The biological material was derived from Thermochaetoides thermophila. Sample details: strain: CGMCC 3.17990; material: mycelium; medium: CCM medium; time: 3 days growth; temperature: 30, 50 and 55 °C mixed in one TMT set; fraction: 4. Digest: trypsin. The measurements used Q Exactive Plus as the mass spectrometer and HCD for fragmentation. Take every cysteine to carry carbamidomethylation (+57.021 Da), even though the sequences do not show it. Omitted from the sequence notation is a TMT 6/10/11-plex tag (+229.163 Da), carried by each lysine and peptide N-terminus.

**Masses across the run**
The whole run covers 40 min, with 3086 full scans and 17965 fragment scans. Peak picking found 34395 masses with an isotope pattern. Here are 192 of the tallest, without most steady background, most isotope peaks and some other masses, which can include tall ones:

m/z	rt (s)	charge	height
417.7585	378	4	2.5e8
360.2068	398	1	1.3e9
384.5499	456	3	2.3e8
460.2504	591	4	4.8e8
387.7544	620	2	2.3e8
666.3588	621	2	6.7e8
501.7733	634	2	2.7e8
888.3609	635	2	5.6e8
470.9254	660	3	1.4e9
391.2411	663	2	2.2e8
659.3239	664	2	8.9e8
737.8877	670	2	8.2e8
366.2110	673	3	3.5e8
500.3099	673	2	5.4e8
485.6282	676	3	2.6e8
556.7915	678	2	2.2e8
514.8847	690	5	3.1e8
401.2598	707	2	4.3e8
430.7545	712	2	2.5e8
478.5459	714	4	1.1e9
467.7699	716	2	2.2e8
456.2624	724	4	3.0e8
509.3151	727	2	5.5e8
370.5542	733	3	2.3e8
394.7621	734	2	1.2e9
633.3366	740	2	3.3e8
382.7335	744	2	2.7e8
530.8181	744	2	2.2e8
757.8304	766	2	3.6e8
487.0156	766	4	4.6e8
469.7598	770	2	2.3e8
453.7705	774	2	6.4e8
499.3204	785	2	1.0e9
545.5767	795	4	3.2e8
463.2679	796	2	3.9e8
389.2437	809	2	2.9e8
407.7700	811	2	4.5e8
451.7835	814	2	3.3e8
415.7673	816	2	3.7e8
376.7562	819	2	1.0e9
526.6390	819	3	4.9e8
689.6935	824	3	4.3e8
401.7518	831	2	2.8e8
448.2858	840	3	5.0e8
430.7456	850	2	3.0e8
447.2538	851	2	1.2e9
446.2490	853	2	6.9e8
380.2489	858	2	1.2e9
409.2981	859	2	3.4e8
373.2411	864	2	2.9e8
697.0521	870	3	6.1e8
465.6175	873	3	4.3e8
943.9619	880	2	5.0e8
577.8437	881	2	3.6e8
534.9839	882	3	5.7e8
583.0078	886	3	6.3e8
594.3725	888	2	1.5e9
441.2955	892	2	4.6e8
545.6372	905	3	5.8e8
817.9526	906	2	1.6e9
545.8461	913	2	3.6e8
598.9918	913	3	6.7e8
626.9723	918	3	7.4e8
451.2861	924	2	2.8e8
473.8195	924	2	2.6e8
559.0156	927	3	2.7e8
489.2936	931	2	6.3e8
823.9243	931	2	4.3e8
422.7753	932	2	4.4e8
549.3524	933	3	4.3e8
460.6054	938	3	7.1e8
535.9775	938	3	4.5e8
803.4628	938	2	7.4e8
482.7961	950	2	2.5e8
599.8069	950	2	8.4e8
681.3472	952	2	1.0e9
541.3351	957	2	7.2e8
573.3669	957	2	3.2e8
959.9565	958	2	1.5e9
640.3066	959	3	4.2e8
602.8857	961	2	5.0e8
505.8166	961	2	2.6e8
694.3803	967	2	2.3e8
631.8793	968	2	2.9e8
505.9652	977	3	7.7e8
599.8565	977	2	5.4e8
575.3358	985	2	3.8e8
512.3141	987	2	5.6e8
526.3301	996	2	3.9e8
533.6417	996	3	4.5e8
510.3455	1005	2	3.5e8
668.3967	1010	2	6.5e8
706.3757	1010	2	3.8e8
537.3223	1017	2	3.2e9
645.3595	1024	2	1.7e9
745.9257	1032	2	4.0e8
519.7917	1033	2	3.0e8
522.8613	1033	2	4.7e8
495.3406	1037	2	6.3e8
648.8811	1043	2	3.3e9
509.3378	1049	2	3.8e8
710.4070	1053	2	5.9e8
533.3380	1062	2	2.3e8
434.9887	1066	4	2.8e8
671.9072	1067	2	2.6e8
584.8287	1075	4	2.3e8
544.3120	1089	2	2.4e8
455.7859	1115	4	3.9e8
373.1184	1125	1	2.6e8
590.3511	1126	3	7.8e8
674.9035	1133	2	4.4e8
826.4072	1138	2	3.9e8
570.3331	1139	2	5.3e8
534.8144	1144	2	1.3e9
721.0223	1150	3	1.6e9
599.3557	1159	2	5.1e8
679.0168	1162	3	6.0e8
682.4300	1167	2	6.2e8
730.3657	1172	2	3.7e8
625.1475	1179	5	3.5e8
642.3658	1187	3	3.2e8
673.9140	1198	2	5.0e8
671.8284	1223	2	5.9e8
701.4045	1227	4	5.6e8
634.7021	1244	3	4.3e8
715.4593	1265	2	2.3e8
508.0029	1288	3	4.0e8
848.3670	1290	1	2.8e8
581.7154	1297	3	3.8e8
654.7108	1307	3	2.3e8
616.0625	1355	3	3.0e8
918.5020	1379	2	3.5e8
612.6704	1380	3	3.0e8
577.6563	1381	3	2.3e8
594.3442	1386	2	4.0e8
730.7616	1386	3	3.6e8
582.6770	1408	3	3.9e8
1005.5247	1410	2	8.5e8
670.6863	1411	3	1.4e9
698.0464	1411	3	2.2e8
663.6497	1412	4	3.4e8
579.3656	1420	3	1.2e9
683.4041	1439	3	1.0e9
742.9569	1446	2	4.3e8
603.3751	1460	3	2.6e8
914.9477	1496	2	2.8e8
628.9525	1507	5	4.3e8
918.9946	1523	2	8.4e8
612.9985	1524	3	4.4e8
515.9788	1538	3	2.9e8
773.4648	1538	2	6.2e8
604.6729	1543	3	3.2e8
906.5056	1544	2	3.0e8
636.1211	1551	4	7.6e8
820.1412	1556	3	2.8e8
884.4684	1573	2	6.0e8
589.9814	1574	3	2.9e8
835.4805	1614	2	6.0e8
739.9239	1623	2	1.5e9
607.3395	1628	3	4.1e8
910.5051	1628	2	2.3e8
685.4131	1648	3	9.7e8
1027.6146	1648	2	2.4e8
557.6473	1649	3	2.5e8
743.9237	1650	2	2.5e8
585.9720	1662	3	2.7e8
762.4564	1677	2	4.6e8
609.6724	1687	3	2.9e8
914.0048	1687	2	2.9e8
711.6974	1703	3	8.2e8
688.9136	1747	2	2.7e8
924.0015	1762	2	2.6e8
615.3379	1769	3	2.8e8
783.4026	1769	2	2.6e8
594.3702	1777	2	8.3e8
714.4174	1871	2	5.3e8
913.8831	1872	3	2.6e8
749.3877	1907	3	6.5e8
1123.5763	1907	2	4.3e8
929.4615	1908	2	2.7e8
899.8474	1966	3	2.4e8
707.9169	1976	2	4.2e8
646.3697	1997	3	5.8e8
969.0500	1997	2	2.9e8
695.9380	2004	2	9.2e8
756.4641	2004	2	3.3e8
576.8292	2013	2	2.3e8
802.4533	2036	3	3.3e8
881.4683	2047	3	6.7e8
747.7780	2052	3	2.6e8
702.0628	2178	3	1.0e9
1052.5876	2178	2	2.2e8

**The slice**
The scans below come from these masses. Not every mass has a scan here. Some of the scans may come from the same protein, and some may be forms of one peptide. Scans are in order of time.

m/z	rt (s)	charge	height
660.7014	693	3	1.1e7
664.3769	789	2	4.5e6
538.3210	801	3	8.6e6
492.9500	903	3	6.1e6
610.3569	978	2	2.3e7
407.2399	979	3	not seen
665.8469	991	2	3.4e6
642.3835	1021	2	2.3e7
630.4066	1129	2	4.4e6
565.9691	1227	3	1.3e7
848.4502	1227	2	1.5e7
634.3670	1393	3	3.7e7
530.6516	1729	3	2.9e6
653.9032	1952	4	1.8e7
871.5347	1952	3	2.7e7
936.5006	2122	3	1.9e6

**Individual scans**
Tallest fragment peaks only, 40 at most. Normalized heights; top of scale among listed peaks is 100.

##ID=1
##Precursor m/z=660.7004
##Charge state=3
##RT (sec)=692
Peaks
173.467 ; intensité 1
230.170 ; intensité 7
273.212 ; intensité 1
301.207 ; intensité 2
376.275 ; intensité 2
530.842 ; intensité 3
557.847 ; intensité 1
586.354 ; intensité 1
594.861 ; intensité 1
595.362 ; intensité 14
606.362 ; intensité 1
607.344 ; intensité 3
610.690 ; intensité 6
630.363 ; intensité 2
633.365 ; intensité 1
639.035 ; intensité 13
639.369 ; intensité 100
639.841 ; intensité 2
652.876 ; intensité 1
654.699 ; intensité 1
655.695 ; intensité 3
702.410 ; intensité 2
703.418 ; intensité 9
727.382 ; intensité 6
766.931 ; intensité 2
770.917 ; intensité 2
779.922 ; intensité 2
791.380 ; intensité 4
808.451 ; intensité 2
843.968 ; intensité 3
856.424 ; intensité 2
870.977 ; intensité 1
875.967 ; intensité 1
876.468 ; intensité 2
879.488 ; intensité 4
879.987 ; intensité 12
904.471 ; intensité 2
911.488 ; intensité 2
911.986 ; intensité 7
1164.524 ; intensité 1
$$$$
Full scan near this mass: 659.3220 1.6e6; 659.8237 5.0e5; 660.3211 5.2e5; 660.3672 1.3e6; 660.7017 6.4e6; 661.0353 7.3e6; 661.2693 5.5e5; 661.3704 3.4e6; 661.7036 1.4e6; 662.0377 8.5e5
Peak annotations:
376.275  y1 +K
606.362  y3 +TE
703.418  y4 +P
530.842  y5++ +K
595.362  y6++ +E
652.876  y7++ +D
702.410  y8++ +V
766.931  y9++ +E
301.207  b1 +A
791.380  b5
586.354  y6-H2O++
727.382  b5-CH4SO
856.424  b6-CH4SO
273.212  a1
639.369  parent-CH4SO+++
654.699  parent-H2O+++
230.170  whole tag
What it could be:
1) AM(ox)EVDEKPTEK | high
From: 26S proteasome regulatory subunit 6A (CTHT_0034780, G0S6F9, Chaetomium thermophilum)

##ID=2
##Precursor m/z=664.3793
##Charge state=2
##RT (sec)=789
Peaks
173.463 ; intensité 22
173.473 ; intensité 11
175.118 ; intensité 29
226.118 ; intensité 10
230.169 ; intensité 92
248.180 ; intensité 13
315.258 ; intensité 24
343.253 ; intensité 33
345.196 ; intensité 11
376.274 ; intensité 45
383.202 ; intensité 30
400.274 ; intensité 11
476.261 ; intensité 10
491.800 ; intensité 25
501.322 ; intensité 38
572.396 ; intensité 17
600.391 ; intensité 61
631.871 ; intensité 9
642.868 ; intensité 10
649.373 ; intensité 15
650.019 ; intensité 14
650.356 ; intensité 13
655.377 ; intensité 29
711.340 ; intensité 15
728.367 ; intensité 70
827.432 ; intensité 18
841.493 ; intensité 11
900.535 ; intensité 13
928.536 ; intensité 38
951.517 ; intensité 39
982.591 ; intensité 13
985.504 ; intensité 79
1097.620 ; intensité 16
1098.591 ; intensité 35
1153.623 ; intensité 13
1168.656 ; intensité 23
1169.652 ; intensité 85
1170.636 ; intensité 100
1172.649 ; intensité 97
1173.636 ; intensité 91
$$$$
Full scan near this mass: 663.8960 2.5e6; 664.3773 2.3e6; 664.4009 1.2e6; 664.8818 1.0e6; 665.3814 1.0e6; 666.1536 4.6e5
Peak annotations:
175.118  y1 +R
728.367  y7
827.432  y8 +V
985.504  y10 +GT
343.253  b1 +L
400.274  b2 +G
501.322  b3 +T
600.391  b4 +V
841.493  b7 +PSG
928.536  b8 +S
383.202  y3-NH3
711.340  y7-NH3
315.258  a1
572.396  a4
900.535  a8
655.377  parent-H2O++
230.169  whole tag
What it could be:
1) LGTVPSGSPQR | high
From: DENN domain-containing protein (CTHT_0008730, G0S048, Chaetomium thermophilum)

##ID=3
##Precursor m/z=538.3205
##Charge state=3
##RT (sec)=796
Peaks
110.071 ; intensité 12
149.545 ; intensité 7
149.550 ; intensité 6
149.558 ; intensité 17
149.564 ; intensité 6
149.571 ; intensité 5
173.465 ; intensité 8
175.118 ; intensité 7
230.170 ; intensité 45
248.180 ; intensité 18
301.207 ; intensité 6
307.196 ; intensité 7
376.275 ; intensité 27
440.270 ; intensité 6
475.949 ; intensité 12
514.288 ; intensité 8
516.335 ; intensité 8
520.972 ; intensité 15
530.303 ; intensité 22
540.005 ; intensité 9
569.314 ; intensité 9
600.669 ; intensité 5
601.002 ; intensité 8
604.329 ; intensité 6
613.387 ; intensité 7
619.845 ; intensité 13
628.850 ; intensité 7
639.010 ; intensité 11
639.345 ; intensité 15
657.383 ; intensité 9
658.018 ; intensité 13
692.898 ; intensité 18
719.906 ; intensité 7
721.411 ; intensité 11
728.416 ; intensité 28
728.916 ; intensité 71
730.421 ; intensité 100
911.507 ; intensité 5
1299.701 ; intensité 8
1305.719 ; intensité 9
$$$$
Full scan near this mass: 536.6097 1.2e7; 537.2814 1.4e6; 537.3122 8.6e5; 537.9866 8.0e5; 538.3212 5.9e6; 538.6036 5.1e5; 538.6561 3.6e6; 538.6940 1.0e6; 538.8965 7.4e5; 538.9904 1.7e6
Peak annotations:
376.275  y1 +K
301.207  b1 +A
230.170  whole tag
What it could be:
1) ASTFEKDK | fairly high
From: Uncharacterized protein (CTHT_0008950, G0S070, Chaetomium thermophilum)

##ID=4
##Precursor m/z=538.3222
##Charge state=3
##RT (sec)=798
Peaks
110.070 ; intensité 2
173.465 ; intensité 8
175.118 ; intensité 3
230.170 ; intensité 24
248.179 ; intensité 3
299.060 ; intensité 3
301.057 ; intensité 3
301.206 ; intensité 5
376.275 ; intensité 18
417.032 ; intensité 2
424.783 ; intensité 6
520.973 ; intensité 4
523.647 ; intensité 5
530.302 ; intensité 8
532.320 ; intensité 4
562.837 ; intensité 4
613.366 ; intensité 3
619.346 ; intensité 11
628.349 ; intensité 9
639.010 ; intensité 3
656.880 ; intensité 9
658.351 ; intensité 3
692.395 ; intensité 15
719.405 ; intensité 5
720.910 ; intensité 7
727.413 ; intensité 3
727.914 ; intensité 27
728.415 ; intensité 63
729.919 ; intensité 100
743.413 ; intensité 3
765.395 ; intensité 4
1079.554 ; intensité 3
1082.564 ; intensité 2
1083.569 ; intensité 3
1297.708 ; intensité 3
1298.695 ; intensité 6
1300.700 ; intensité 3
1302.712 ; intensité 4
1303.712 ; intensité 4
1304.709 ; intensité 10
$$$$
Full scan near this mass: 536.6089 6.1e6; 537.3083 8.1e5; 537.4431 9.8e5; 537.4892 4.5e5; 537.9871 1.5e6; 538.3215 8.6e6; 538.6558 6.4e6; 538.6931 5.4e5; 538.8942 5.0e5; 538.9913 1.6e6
Peak annotations:
376.275  y1 +K
424.783  y3++ +KD
562.837  y5++ +FE
613.366  y6++ +T
656.880  y7++ +S
301.206  b1 +A
765.395  b5
619.346  b7++ +KD
532.320  parent-H2O+++
230.170  whole tag
What it could be:
1) ASTFEKDK | high
From: Uncharacterized protein (CTHT_0008950, G0S070, Chaetomium thermophilum)

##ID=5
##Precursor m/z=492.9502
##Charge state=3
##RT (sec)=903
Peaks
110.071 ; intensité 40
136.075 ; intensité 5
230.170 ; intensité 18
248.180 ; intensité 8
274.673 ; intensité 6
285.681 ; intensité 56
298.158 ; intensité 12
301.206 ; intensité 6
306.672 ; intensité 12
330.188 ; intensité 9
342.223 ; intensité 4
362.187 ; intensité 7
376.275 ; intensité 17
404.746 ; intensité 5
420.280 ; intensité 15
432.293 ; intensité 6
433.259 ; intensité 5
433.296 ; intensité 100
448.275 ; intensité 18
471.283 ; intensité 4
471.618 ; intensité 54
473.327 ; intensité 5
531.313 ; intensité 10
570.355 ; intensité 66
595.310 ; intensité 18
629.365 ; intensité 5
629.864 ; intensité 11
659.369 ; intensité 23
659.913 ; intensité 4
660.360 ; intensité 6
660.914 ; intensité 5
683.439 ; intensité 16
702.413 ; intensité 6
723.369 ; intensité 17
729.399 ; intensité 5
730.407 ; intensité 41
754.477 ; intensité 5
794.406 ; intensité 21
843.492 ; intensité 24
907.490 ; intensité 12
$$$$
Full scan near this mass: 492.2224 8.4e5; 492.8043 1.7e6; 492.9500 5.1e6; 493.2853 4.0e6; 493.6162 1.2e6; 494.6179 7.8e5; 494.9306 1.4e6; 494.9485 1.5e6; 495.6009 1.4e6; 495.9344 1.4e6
Peak annotations:
376.275  y1 +K
433.296  y2 +G
570.355  y3 +H
285.681  y3++
683.439  y4 +L
342.223  y4++
754.477  y5 +A
301.206  b1 +A
448.275  b2 +F
595.310  b3 +M(ox)
723.369  b4 +Q
794.406  b5 +A
907.490  b6 +L
433.259  y6-NH3++
531.313  b3-CH4SO
659.369  b4-CH4SO
730.407  b5-CH4SO
843.492  b6-CH4SO
420.280  a2
471.618  parent-CH4SO+++
110.071  immonium H
230.170  whole tag
What it could be:
1) AFM(ox)QALHGK | high
From: Sterol 24-C-methyltransferase (CTHT_0006340, G0RYD9, Chaetomium thermophilum)

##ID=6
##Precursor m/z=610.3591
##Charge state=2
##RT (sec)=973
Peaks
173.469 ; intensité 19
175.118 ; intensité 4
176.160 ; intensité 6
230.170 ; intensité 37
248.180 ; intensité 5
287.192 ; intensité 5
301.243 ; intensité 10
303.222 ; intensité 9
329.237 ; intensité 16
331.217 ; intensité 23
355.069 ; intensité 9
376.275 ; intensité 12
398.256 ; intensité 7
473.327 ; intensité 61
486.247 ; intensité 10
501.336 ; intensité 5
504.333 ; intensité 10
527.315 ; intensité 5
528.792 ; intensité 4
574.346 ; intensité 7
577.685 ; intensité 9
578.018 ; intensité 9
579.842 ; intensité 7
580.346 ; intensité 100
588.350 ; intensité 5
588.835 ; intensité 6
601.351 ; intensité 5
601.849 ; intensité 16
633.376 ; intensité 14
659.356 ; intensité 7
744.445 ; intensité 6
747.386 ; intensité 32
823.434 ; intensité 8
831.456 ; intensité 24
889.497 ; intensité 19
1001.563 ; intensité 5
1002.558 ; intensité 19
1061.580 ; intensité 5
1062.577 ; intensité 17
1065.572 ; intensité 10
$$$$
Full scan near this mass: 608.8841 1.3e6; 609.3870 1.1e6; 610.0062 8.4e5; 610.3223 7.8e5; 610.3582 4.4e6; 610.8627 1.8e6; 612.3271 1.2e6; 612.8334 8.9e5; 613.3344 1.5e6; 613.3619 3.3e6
Peak annotations:
376.275  y1 +K
473.327  y2 +P
588.350  y3 +D
889.497  y6 +PGF
331.217  b1 +T
747.386  b5
303.222  a1
601.351  parent-H2O++
601.849  parent-NH3++
230.170  whole tag
What it could be:
1) TPGFDPK | fairly high
From: SGNH hydrolase-type esterase domain-containing protein (CTHT_0024070, G0S548, Chaetomium thermophilum)

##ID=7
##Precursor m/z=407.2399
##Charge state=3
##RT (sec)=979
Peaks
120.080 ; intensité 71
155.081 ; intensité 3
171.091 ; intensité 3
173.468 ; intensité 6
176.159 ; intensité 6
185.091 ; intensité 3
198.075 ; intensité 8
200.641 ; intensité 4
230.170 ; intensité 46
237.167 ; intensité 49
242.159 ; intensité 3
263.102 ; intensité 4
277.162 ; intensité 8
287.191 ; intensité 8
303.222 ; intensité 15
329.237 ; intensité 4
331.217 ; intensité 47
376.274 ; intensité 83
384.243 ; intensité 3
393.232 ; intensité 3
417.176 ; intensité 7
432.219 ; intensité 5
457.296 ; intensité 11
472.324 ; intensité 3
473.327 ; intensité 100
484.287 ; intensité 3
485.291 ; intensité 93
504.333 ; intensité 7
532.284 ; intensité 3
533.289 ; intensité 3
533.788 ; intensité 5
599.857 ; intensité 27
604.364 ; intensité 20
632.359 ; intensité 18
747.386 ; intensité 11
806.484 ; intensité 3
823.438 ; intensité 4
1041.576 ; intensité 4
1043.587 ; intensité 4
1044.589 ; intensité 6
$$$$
Same neutral mass as scan 6, in a different charge state and at about the same time. The peaks in common include that scan's b1, b5, y1 and y2.
Peak annotations:
376.274  y1 +K
473.327  y2 +P
237.167  y2++
331.217  b1 +T
485.291  b3 +PG
632.359  b4 +F
747.386  b5 +D
303.222  a1
457.296  a3
604.364  a4
155.081  int PG
263.102  int FD
417.176  int PGFD
120.080  immonium F
230.170  whole tag
What it could be:
1) TPGFDPK | fairly high
From: SGNH hydrolase-type esterase domain-containing protein (CTHT_0024070, G0S548, Chaetomium thermophilum)

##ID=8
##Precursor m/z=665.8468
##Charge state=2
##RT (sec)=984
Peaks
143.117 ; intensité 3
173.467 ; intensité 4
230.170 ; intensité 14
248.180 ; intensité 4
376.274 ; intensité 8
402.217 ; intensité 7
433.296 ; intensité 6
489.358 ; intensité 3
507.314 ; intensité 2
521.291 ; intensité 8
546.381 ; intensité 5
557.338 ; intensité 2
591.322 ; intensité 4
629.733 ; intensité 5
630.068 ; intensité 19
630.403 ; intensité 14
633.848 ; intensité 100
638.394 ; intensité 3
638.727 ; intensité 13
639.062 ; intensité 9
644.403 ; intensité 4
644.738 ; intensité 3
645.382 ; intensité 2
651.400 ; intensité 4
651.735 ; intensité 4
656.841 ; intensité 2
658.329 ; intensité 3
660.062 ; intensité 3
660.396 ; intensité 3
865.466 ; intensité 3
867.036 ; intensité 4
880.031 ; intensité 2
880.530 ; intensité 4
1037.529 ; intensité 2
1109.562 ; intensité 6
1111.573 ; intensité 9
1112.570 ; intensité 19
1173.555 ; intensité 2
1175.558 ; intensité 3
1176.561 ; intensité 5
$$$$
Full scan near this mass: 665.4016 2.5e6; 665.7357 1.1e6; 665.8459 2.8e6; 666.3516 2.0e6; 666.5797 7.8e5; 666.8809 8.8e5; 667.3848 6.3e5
Peak annotations:
376.274  y1 +K
507.314  y2 +M
402.217  b2 +GD
521.291  a3
633.848  parent-CH4SO++
656.841  parent-H2O++
230.170  whole tag
What it could be:
1) GDFM(ox)QMK | fairly high
From: Sterol 24-C-methyltransferase (CTHT_0006340, G0RYD9, Chaetomium thermophilum)

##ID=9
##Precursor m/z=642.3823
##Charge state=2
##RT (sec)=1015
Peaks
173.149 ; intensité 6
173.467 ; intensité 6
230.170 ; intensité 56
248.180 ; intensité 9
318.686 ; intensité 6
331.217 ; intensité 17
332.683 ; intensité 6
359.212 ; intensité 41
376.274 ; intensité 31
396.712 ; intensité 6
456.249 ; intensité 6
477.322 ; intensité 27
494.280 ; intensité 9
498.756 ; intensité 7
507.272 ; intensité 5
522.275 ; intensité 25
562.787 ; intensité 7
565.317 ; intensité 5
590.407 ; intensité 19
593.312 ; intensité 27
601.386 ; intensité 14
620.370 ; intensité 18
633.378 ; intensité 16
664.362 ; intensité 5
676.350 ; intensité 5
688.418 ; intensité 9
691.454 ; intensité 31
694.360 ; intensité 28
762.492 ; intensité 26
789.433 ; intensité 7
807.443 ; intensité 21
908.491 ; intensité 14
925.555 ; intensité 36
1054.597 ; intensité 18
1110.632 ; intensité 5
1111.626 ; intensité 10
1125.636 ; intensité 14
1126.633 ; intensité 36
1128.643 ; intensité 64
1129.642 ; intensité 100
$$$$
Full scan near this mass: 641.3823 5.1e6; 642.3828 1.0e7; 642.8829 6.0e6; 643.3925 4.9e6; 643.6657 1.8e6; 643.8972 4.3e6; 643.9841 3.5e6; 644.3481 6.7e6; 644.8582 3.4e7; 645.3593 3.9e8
Peak annotations:
376.274  y1 +K
477.322  y2 +T
590.407  y3 +L
691.454  y4 +T
762.492  y5 +A
925.555  y6 +Y
359.212  b1 +E
522.275  b2 +Y
593.312  b3 +A
694.360  b4 +T
807.443  b5 +L
908.491  b6 +T
676.350  b4-H2O
789.433  b5-H2O
331.217  a1
494.280  a2
565.317  a3
633.378  parent-H2O++
230.170  whole tag
What it could be:
1) EYATLTK | high
From: Sterol 24-C-methyltransferase (CTHT_0006340, G0RYD9, Chaetomium thermophilum)

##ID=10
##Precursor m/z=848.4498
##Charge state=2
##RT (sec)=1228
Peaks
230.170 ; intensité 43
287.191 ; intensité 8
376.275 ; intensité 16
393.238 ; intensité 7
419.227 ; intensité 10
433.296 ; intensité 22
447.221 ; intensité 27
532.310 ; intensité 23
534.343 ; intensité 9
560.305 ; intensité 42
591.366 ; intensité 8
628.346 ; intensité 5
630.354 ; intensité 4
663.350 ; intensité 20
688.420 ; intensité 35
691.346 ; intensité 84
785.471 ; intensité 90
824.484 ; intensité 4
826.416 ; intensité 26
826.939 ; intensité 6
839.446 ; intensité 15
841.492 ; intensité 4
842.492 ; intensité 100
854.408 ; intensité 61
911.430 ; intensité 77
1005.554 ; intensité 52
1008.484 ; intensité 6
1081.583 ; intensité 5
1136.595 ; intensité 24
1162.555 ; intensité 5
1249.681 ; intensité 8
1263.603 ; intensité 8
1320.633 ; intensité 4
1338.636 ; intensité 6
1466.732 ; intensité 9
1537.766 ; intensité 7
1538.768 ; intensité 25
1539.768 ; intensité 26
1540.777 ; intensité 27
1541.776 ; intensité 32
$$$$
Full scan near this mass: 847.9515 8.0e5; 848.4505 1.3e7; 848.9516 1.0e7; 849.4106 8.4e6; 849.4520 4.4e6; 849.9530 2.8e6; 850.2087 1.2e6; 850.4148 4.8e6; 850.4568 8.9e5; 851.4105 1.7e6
Peak annotations:
376.275  y1 +K
433.296  y2 +G
534.343  y3 +T
591.366  y4 +G
688.420  y5 +P
785.471  y6 +P
393.238  y6++
842.492  y7 +G
1005.554  y8 +Y
1136.595  y9 +M
1249.681  y10 +L
287.191  b1 +G
447.221  b2 +C
560.305  b3 +L
691.346  b4 +M
854.408  b5 +Y
911.430  b6 +G
1008.484  b7 +P
1162.555  b9 +PG
1263.603  b10 +T
1320.633  b11 +G
824.484  y7-H2O
419.227  a2
532.310  a3
663.350  a4
826.416  a5
839.446  parent-H2O++
230.170  whole tag
What it could be:
1) GCLMYGPPGTGK | high
From: 26S proteasome regulatory subunit 6A (CTHT_0034780, G0S6F9, Chaetomium thermophilum)

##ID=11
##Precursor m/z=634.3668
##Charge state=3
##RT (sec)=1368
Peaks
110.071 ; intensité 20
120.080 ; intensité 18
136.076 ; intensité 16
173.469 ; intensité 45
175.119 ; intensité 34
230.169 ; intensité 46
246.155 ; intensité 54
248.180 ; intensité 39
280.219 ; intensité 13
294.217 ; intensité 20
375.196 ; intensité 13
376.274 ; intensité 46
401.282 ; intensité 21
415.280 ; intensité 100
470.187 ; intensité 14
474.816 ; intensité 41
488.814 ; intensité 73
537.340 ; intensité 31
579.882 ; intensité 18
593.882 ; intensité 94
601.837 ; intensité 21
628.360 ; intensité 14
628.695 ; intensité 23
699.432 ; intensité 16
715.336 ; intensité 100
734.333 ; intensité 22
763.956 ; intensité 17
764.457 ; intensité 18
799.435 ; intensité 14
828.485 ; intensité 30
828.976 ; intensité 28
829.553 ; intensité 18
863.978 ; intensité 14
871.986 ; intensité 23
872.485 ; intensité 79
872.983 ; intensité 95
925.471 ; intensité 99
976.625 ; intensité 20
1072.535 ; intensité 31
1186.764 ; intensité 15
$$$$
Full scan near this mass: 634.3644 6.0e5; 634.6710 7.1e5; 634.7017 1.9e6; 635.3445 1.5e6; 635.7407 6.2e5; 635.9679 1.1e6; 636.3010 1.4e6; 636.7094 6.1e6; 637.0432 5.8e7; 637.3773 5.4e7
Peak annotations:
175.119  y1 +R
246.155  y2 +A
375.196  y3 +E
715.336  y6 +PNE
925.471  y8 +PL
1072.535  y9 +F
294.217  b1++ +K
829.553  b3 +IE
415.280  b3++
976.625  b4 +F
488.814  b4++
537.340  b5++ +P
1186.764  b6 +L
593.882  b6++
699.432  b8++ +PN
763.956  b9++ +E
628.360  parent-H2O+++
628.695  parent-NH3+++
470.187  int PNEE
120.080  immonium F
230.169  whole tag
764.457  b9++ M+1
What it could be:
1) KIEFPLPNEEAR | high
From: 26S proteasome regulatory subunit 6A (CTHT_0034780, G0S6F9, Chaetomium thermophilum)

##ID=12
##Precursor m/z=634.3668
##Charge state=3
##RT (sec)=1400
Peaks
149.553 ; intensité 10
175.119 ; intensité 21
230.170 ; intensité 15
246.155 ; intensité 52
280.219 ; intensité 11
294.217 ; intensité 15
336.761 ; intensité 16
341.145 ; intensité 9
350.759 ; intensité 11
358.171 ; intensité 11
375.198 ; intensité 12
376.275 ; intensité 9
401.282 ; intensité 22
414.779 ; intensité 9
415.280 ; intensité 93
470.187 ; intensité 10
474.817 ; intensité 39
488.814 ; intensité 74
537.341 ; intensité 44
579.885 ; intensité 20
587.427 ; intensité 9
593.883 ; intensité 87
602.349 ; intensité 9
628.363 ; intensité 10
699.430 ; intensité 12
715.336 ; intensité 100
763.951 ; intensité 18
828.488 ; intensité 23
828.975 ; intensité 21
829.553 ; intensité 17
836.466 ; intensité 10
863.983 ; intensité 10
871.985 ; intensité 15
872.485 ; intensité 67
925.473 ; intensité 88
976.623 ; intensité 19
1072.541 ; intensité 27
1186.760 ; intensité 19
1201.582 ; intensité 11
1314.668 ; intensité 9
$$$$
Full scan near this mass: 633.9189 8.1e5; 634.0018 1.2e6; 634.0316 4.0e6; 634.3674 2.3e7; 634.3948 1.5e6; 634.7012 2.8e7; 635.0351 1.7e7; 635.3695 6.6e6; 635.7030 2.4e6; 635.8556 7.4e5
The same precursor as scan 11. The peaks in common include scan 11's b8++, b9++, y1, y2, y3, y6, y8 and y9.
Peak annotations:
175.119  y1 +R
246.155  y2 +A
375.198  y3 +E
715.336  y6 +PNE
358.171  y6++
925.473  y8 +PL
1072.541  y9 +F
1201.582  y10 +E
1314.668  y11 +I
587.427  b1 +K
294.217  b1++
350.759  b2++ +I
829.553  b3 +E
415.280  b3++
976.623  b4 +F
488.814  b4++
537.341  b5++ +P
1186.760  b6 +L
593.883  b6++
699.430  b8++ +PN
763.951  b9++ +E
863.983  b11++ +EA
628.363  parent-H2O+++
341.145  int PNE
470.187  int PNEE
230.170  whole tag
What it could be:
1) KIEFPLPNEEAR | high
From: 26S proteasome regulatory subunit 6A (CTHT_0034780, G0S6F9, Chaetomium thermophilum)

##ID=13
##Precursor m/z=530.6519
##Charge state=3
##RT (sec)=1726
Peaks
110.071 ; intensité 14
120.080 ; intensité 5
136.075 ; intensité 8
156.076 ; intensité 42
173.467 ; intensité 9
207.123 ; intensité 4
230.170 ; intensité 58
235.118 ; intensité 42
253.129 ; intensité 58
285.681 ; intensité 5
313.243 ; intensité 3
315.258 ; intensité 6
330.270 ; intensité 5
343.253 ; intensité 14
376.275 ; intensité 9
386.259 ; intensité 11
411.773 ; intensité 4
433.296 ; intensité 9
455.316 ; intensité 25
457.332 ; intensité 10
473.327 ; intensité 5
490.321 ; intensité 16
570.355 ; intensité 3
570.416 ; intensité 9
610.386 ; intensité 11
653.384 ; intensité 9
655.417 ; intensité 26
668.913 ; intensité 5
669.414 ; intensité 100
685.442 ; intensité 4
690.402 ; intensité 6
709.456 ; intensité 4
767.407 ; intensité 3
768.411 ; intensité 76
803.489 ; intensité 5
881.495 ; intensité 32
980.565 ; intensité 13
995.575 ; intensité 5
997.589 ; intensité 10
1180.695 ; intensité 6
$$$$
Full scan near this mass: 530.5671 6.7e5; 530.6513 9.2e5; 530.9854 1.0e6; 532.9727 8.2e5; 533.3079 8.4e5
Peak annotations:
156.076  y1 +H
253.129  y2 +P
610.386  y3 +K
709.456  y4 +V
411.773  y5++ +L
343.253  b1 +I
490.321  b2 +F
653.384  b3 +Y
768.411  b4 +D
881.495  b5 +L
980.565  b6 +V
669.414  b7++ +K
235.118  y2-H2O
315.258  a1
455.316  int KP
457.332  int VK
570.416  int LVK
685.442  int DLVK
110.071  immonium H
120.080  immonium F
136.075  immonium Y
230.170  whole tag
What it could be:
1) IFYDLVKPH | high
From: SGNH hydrolase-type esterase domain-containing protein (CTHT_0024070, G0S548, Chaetomium thermophilum)

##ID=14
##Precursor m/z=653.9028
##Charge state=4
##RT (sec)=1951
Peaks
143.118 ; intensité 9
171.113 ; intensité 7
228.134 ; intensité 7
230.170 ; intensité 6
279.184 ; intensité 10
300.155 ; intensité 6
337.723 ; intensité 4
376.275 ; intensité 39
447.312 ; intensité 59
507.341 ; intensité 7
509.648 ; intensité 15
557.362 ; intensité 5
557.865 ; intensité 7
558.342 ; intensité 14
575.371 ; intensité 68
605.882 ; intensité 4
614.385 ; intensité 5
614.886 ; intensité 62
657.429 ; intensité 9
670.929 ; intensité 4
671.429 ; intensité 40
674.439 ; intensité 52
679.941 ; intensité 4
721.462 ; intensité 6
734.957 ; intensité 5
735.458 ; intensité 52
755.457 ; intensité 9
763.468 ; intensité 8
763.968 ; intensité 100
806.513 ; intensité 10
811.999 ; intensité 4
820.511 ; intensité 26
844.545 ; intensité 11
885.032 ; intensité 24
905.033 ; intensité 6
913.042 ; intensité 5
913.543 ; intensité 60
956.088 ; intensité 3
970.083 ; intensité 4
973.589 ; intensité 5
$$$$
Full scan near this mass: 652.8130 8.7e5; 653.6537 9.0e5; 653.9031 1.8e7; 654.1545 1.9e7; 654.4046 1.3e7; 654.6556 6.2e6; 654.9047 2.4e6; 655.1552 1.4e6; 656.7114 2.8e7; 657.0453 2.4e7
Peak annotations:
376.275  y1 +K
447.312  y2 +A
575.371  y3 +Q
674.439  y4 +V
337.723  y4++
844.545  y6 +GI
973.589  y7 +E
507.341  b5++
557.865  b6++ +T
614.886  b7++ +N
671.429  b8++ +I
735.458  b9++ +Q
763.968  b10++ +G
820.511  b11++ +L
885.032  b12++ +E
913.543  b13++ +G
970.083  b14++ +I
557.362  y3-H2O
558.342  y3-NH3
605.882  b7-H2O++
755.457  b10-NH3++
811.999  b11-NH3++
905.033  b13-NH3++
143.118  int GL-CO
171.113  int GL
228.134  int NI
300.155  int GLE
230.170  whole tag
What it could be:
1) IKELATNIQGLEGIVQAK | high
From: Uncharacterized protein (CTHT_0008950, G0S070, Chaetomium thermophilum)

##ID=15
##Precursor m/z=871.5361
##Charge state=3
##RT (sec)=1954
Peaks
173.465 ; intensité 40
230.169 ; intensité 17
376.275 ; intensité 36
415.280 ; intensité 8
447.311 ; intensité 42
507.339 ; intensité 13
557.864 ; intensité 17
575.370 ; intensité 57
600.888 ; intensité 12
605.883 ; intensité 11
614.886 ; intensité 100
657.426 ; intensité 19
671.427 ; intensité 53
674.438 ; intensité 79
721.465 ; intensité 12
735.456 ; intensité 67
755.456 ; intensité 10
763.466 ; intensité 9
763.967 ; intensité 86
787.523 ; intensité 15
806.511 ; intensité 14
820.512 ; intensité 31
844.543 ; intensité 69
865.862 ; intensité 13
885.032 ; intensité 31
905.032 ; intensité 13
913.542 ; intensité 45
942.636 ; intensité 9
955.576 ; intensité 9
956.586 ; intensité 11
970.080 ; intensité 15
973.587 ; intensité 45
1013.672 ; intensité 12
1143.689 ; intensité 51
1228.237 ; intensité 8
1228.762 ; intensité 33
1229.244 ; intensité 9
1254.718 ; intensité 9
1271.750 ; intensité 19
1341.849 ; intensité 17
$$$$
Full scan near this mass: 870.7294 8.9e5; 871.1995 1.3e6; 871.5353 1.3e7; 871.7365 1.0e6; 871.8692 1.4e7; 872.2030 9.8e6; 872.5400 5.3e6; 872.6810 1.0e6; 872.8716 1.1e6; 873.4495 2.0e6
The same neutral mass as scan 14, at another charge and at about the same time. Recurring here: scan 14's b13++, b14++, y1, y2, y3, y4, y6 and y7.
Peak annotations:
376.275  y1 +K
447.311  y2 +A
575.370  y3 +Q
674.438  y4 +V
787.523  y5 +I
844.543  y6 +G
973.587  y7 +E
1143.689  y9 +GL
1271.750  y10 +Q
415.280  b3++ +IKE
942.636  b4 +L
1013.672  b5 +A
507.339  b5++
557.864  b6++ +T
1228.762  b7 +N
614.886  b7++
1341.849  b8 +I
671.427  b8++
735.456  b9++ +Q
763.967  b10++ +G
820.512  b11++ +L
885.032  b12++ +E
913.542  b13++ +G
970.080  b14++ +I
955.576  y7-H2O
1254.718  y10-NH3
605.883  b7-H2O++
755.456  b10-NH3++
905.032  b13-NH3++
865.862  parent-NH3+++
230.169  whole tag
What it could be:
1) IKELATNIQGLEGIVQAK | high
From: Uncharacterized protein (CTHT_0008950, G0S070, Chaetomium thermophilum)

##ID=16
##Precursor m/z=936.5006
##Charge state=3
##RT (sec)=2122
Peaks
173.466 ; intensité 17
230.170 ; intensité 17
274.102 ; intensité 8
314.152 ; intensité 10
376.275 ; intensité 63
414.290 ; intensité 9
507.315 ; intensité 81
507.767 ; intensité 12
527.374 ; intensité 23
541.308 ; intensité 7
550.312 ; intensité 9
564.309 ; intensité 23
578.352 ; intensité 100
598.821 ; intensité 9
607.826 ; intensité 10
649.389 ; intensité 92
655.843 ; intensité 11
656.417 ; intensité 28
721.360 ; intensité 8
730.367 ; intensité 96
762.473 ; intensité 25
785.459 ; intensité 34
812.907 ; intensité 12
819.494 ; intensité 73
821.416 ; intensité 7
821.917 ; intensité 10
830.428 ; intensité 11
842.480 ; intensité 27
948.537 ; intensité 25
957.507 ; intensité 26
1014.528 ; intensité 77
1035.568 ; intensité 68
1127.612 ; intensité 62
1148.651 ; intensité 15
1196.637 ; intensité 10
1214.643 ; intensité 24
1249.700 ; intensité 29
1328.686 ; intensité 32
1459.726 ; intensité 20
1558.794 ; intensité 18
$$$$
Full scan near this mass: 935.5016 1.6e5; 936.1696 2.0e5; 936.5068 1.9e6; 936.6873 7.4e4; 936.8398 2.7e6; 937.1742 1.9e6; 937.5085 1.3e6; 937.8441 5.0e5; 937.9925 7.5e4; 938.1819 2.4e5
Peak annotations:
376.275  y1 +K
507.315  y2 +M
578.352  y3 +A
649.389  y4 +A
762.473  y5 +L
819.494  y6 +G
948.537  y7 +E
1035.568  y8 +S
1148.651  y9 +I
1249.700  y10 +T
414.290  b2 +LA
527.374  b3 +I
656.417  b4 +E
785.459  b5 +E
842.480  b6 +G
957.507  b7 +N(deam)
1014.528  b8 +G
1127.612  b9 +I
1214.643  b10 +S
1328.686  b11 +N
1459.726  b12 +M
1558.794  b13 +V
1196.637  b10-H2O
274.102  int SEG
230.170  whole tag
What it could be:
1) LAIEEGN(deam)GISNMVTISEGLAAMK | high
From: Sterol 24-C-methyltransferase (CTHT_0006340, G0RYD9, Chaetomium thermophilum)

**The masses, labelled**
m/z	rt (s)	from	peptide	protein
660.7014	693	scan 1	AM(ox)EVDEKPTEK	26S proteasome regulatory subunit 6A (G0S6F9)
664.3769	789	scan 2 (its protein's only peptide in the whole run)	LGTVPSGSPQR	DENN domain-containing protein (G0S048) (rests on one peptide)
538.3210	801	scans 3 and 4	ASTFEKDK	Uncharacterized protein (G0S070)
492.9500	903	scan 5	AFM(ox)QALHGK	Sterol 24-C-methyltransferase (G0RYD9)
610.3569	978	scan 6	TPGFDPK	SGNH hydrolase-type esterase domain-containing protein (G0S548)
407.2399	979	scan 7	TPGFDPK	SGNH hydrolase-type esterase domain-containing protein (G0S548)
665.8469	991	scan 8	GDFM(ox)QMK	Sterol 24-C-methyltransferase (G0RYD9)
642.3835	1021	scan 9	EYATLTK	Sterol 24-C-methyltransferase (G0RYD9)
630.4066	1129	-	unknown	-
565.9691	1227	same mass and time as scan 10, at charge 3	GCLMYGPPGTGK	26S proteasome regulatory subunit 6A (G0S6F9)
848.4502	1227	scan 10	GCLMYGPPGTGK	26S proteasome regulatory subunit 6A (G0S6F9)
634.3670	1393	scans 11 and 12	KIEFPLPNEEAR	26S proteasome regulatory subunit 6A (G0S6F9)
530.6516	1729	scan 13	IFYDLVKPH	SGNH hydrolase-type esterase domain-containing protein (G0S548)
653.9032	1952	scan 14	IKELATNIQGLEGIVQAK	Uncharacterized protein (G0S070)
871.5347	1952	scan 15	IKELATNIQGLEGIVQAK	Uncharacterized protein (G0S070)
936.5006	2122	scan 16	LAIEEGN(deam)GISNMVTISEGLAAMK	Sterol 24-C-methyltransferase (G0RYD9)

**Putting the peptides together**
- Scans 1, 10, 11 and 12: 3 peptides of 26S proteasome regulatory subunit 6A (CTHT_0034780, G0S6F9, Chaetomium thermophilum). These scans cover residues 191-201, 239-250 and 368-379 of its 456 residues.
- Scans 3, 4, 14 and 15: 2 peptides of Uncharacterized protein (CTHT_0008950, G0S070, Chaetomium thermophilum). These scans cover residues 64-71 and 118-135 of its 164 residues.
- Scans 5, 8, 9 and 16: 4 peptides of Sterol 24-C-methyltransferase (CTHT_0006340, G0RYD9, Chaetomium thermophilum). These scans cover residues 20-28, 77-83, 188-194 and 255-277 of its 382 residues.
- Scans 6, 7 and 13: 2 peptides of SGNH hydrolase-type esterase domain-containing protein (CTHT_0024070, G0S548, Chaetomium thermophilum). These scans cover residues 187-193 and 226-234 of its 272 residues.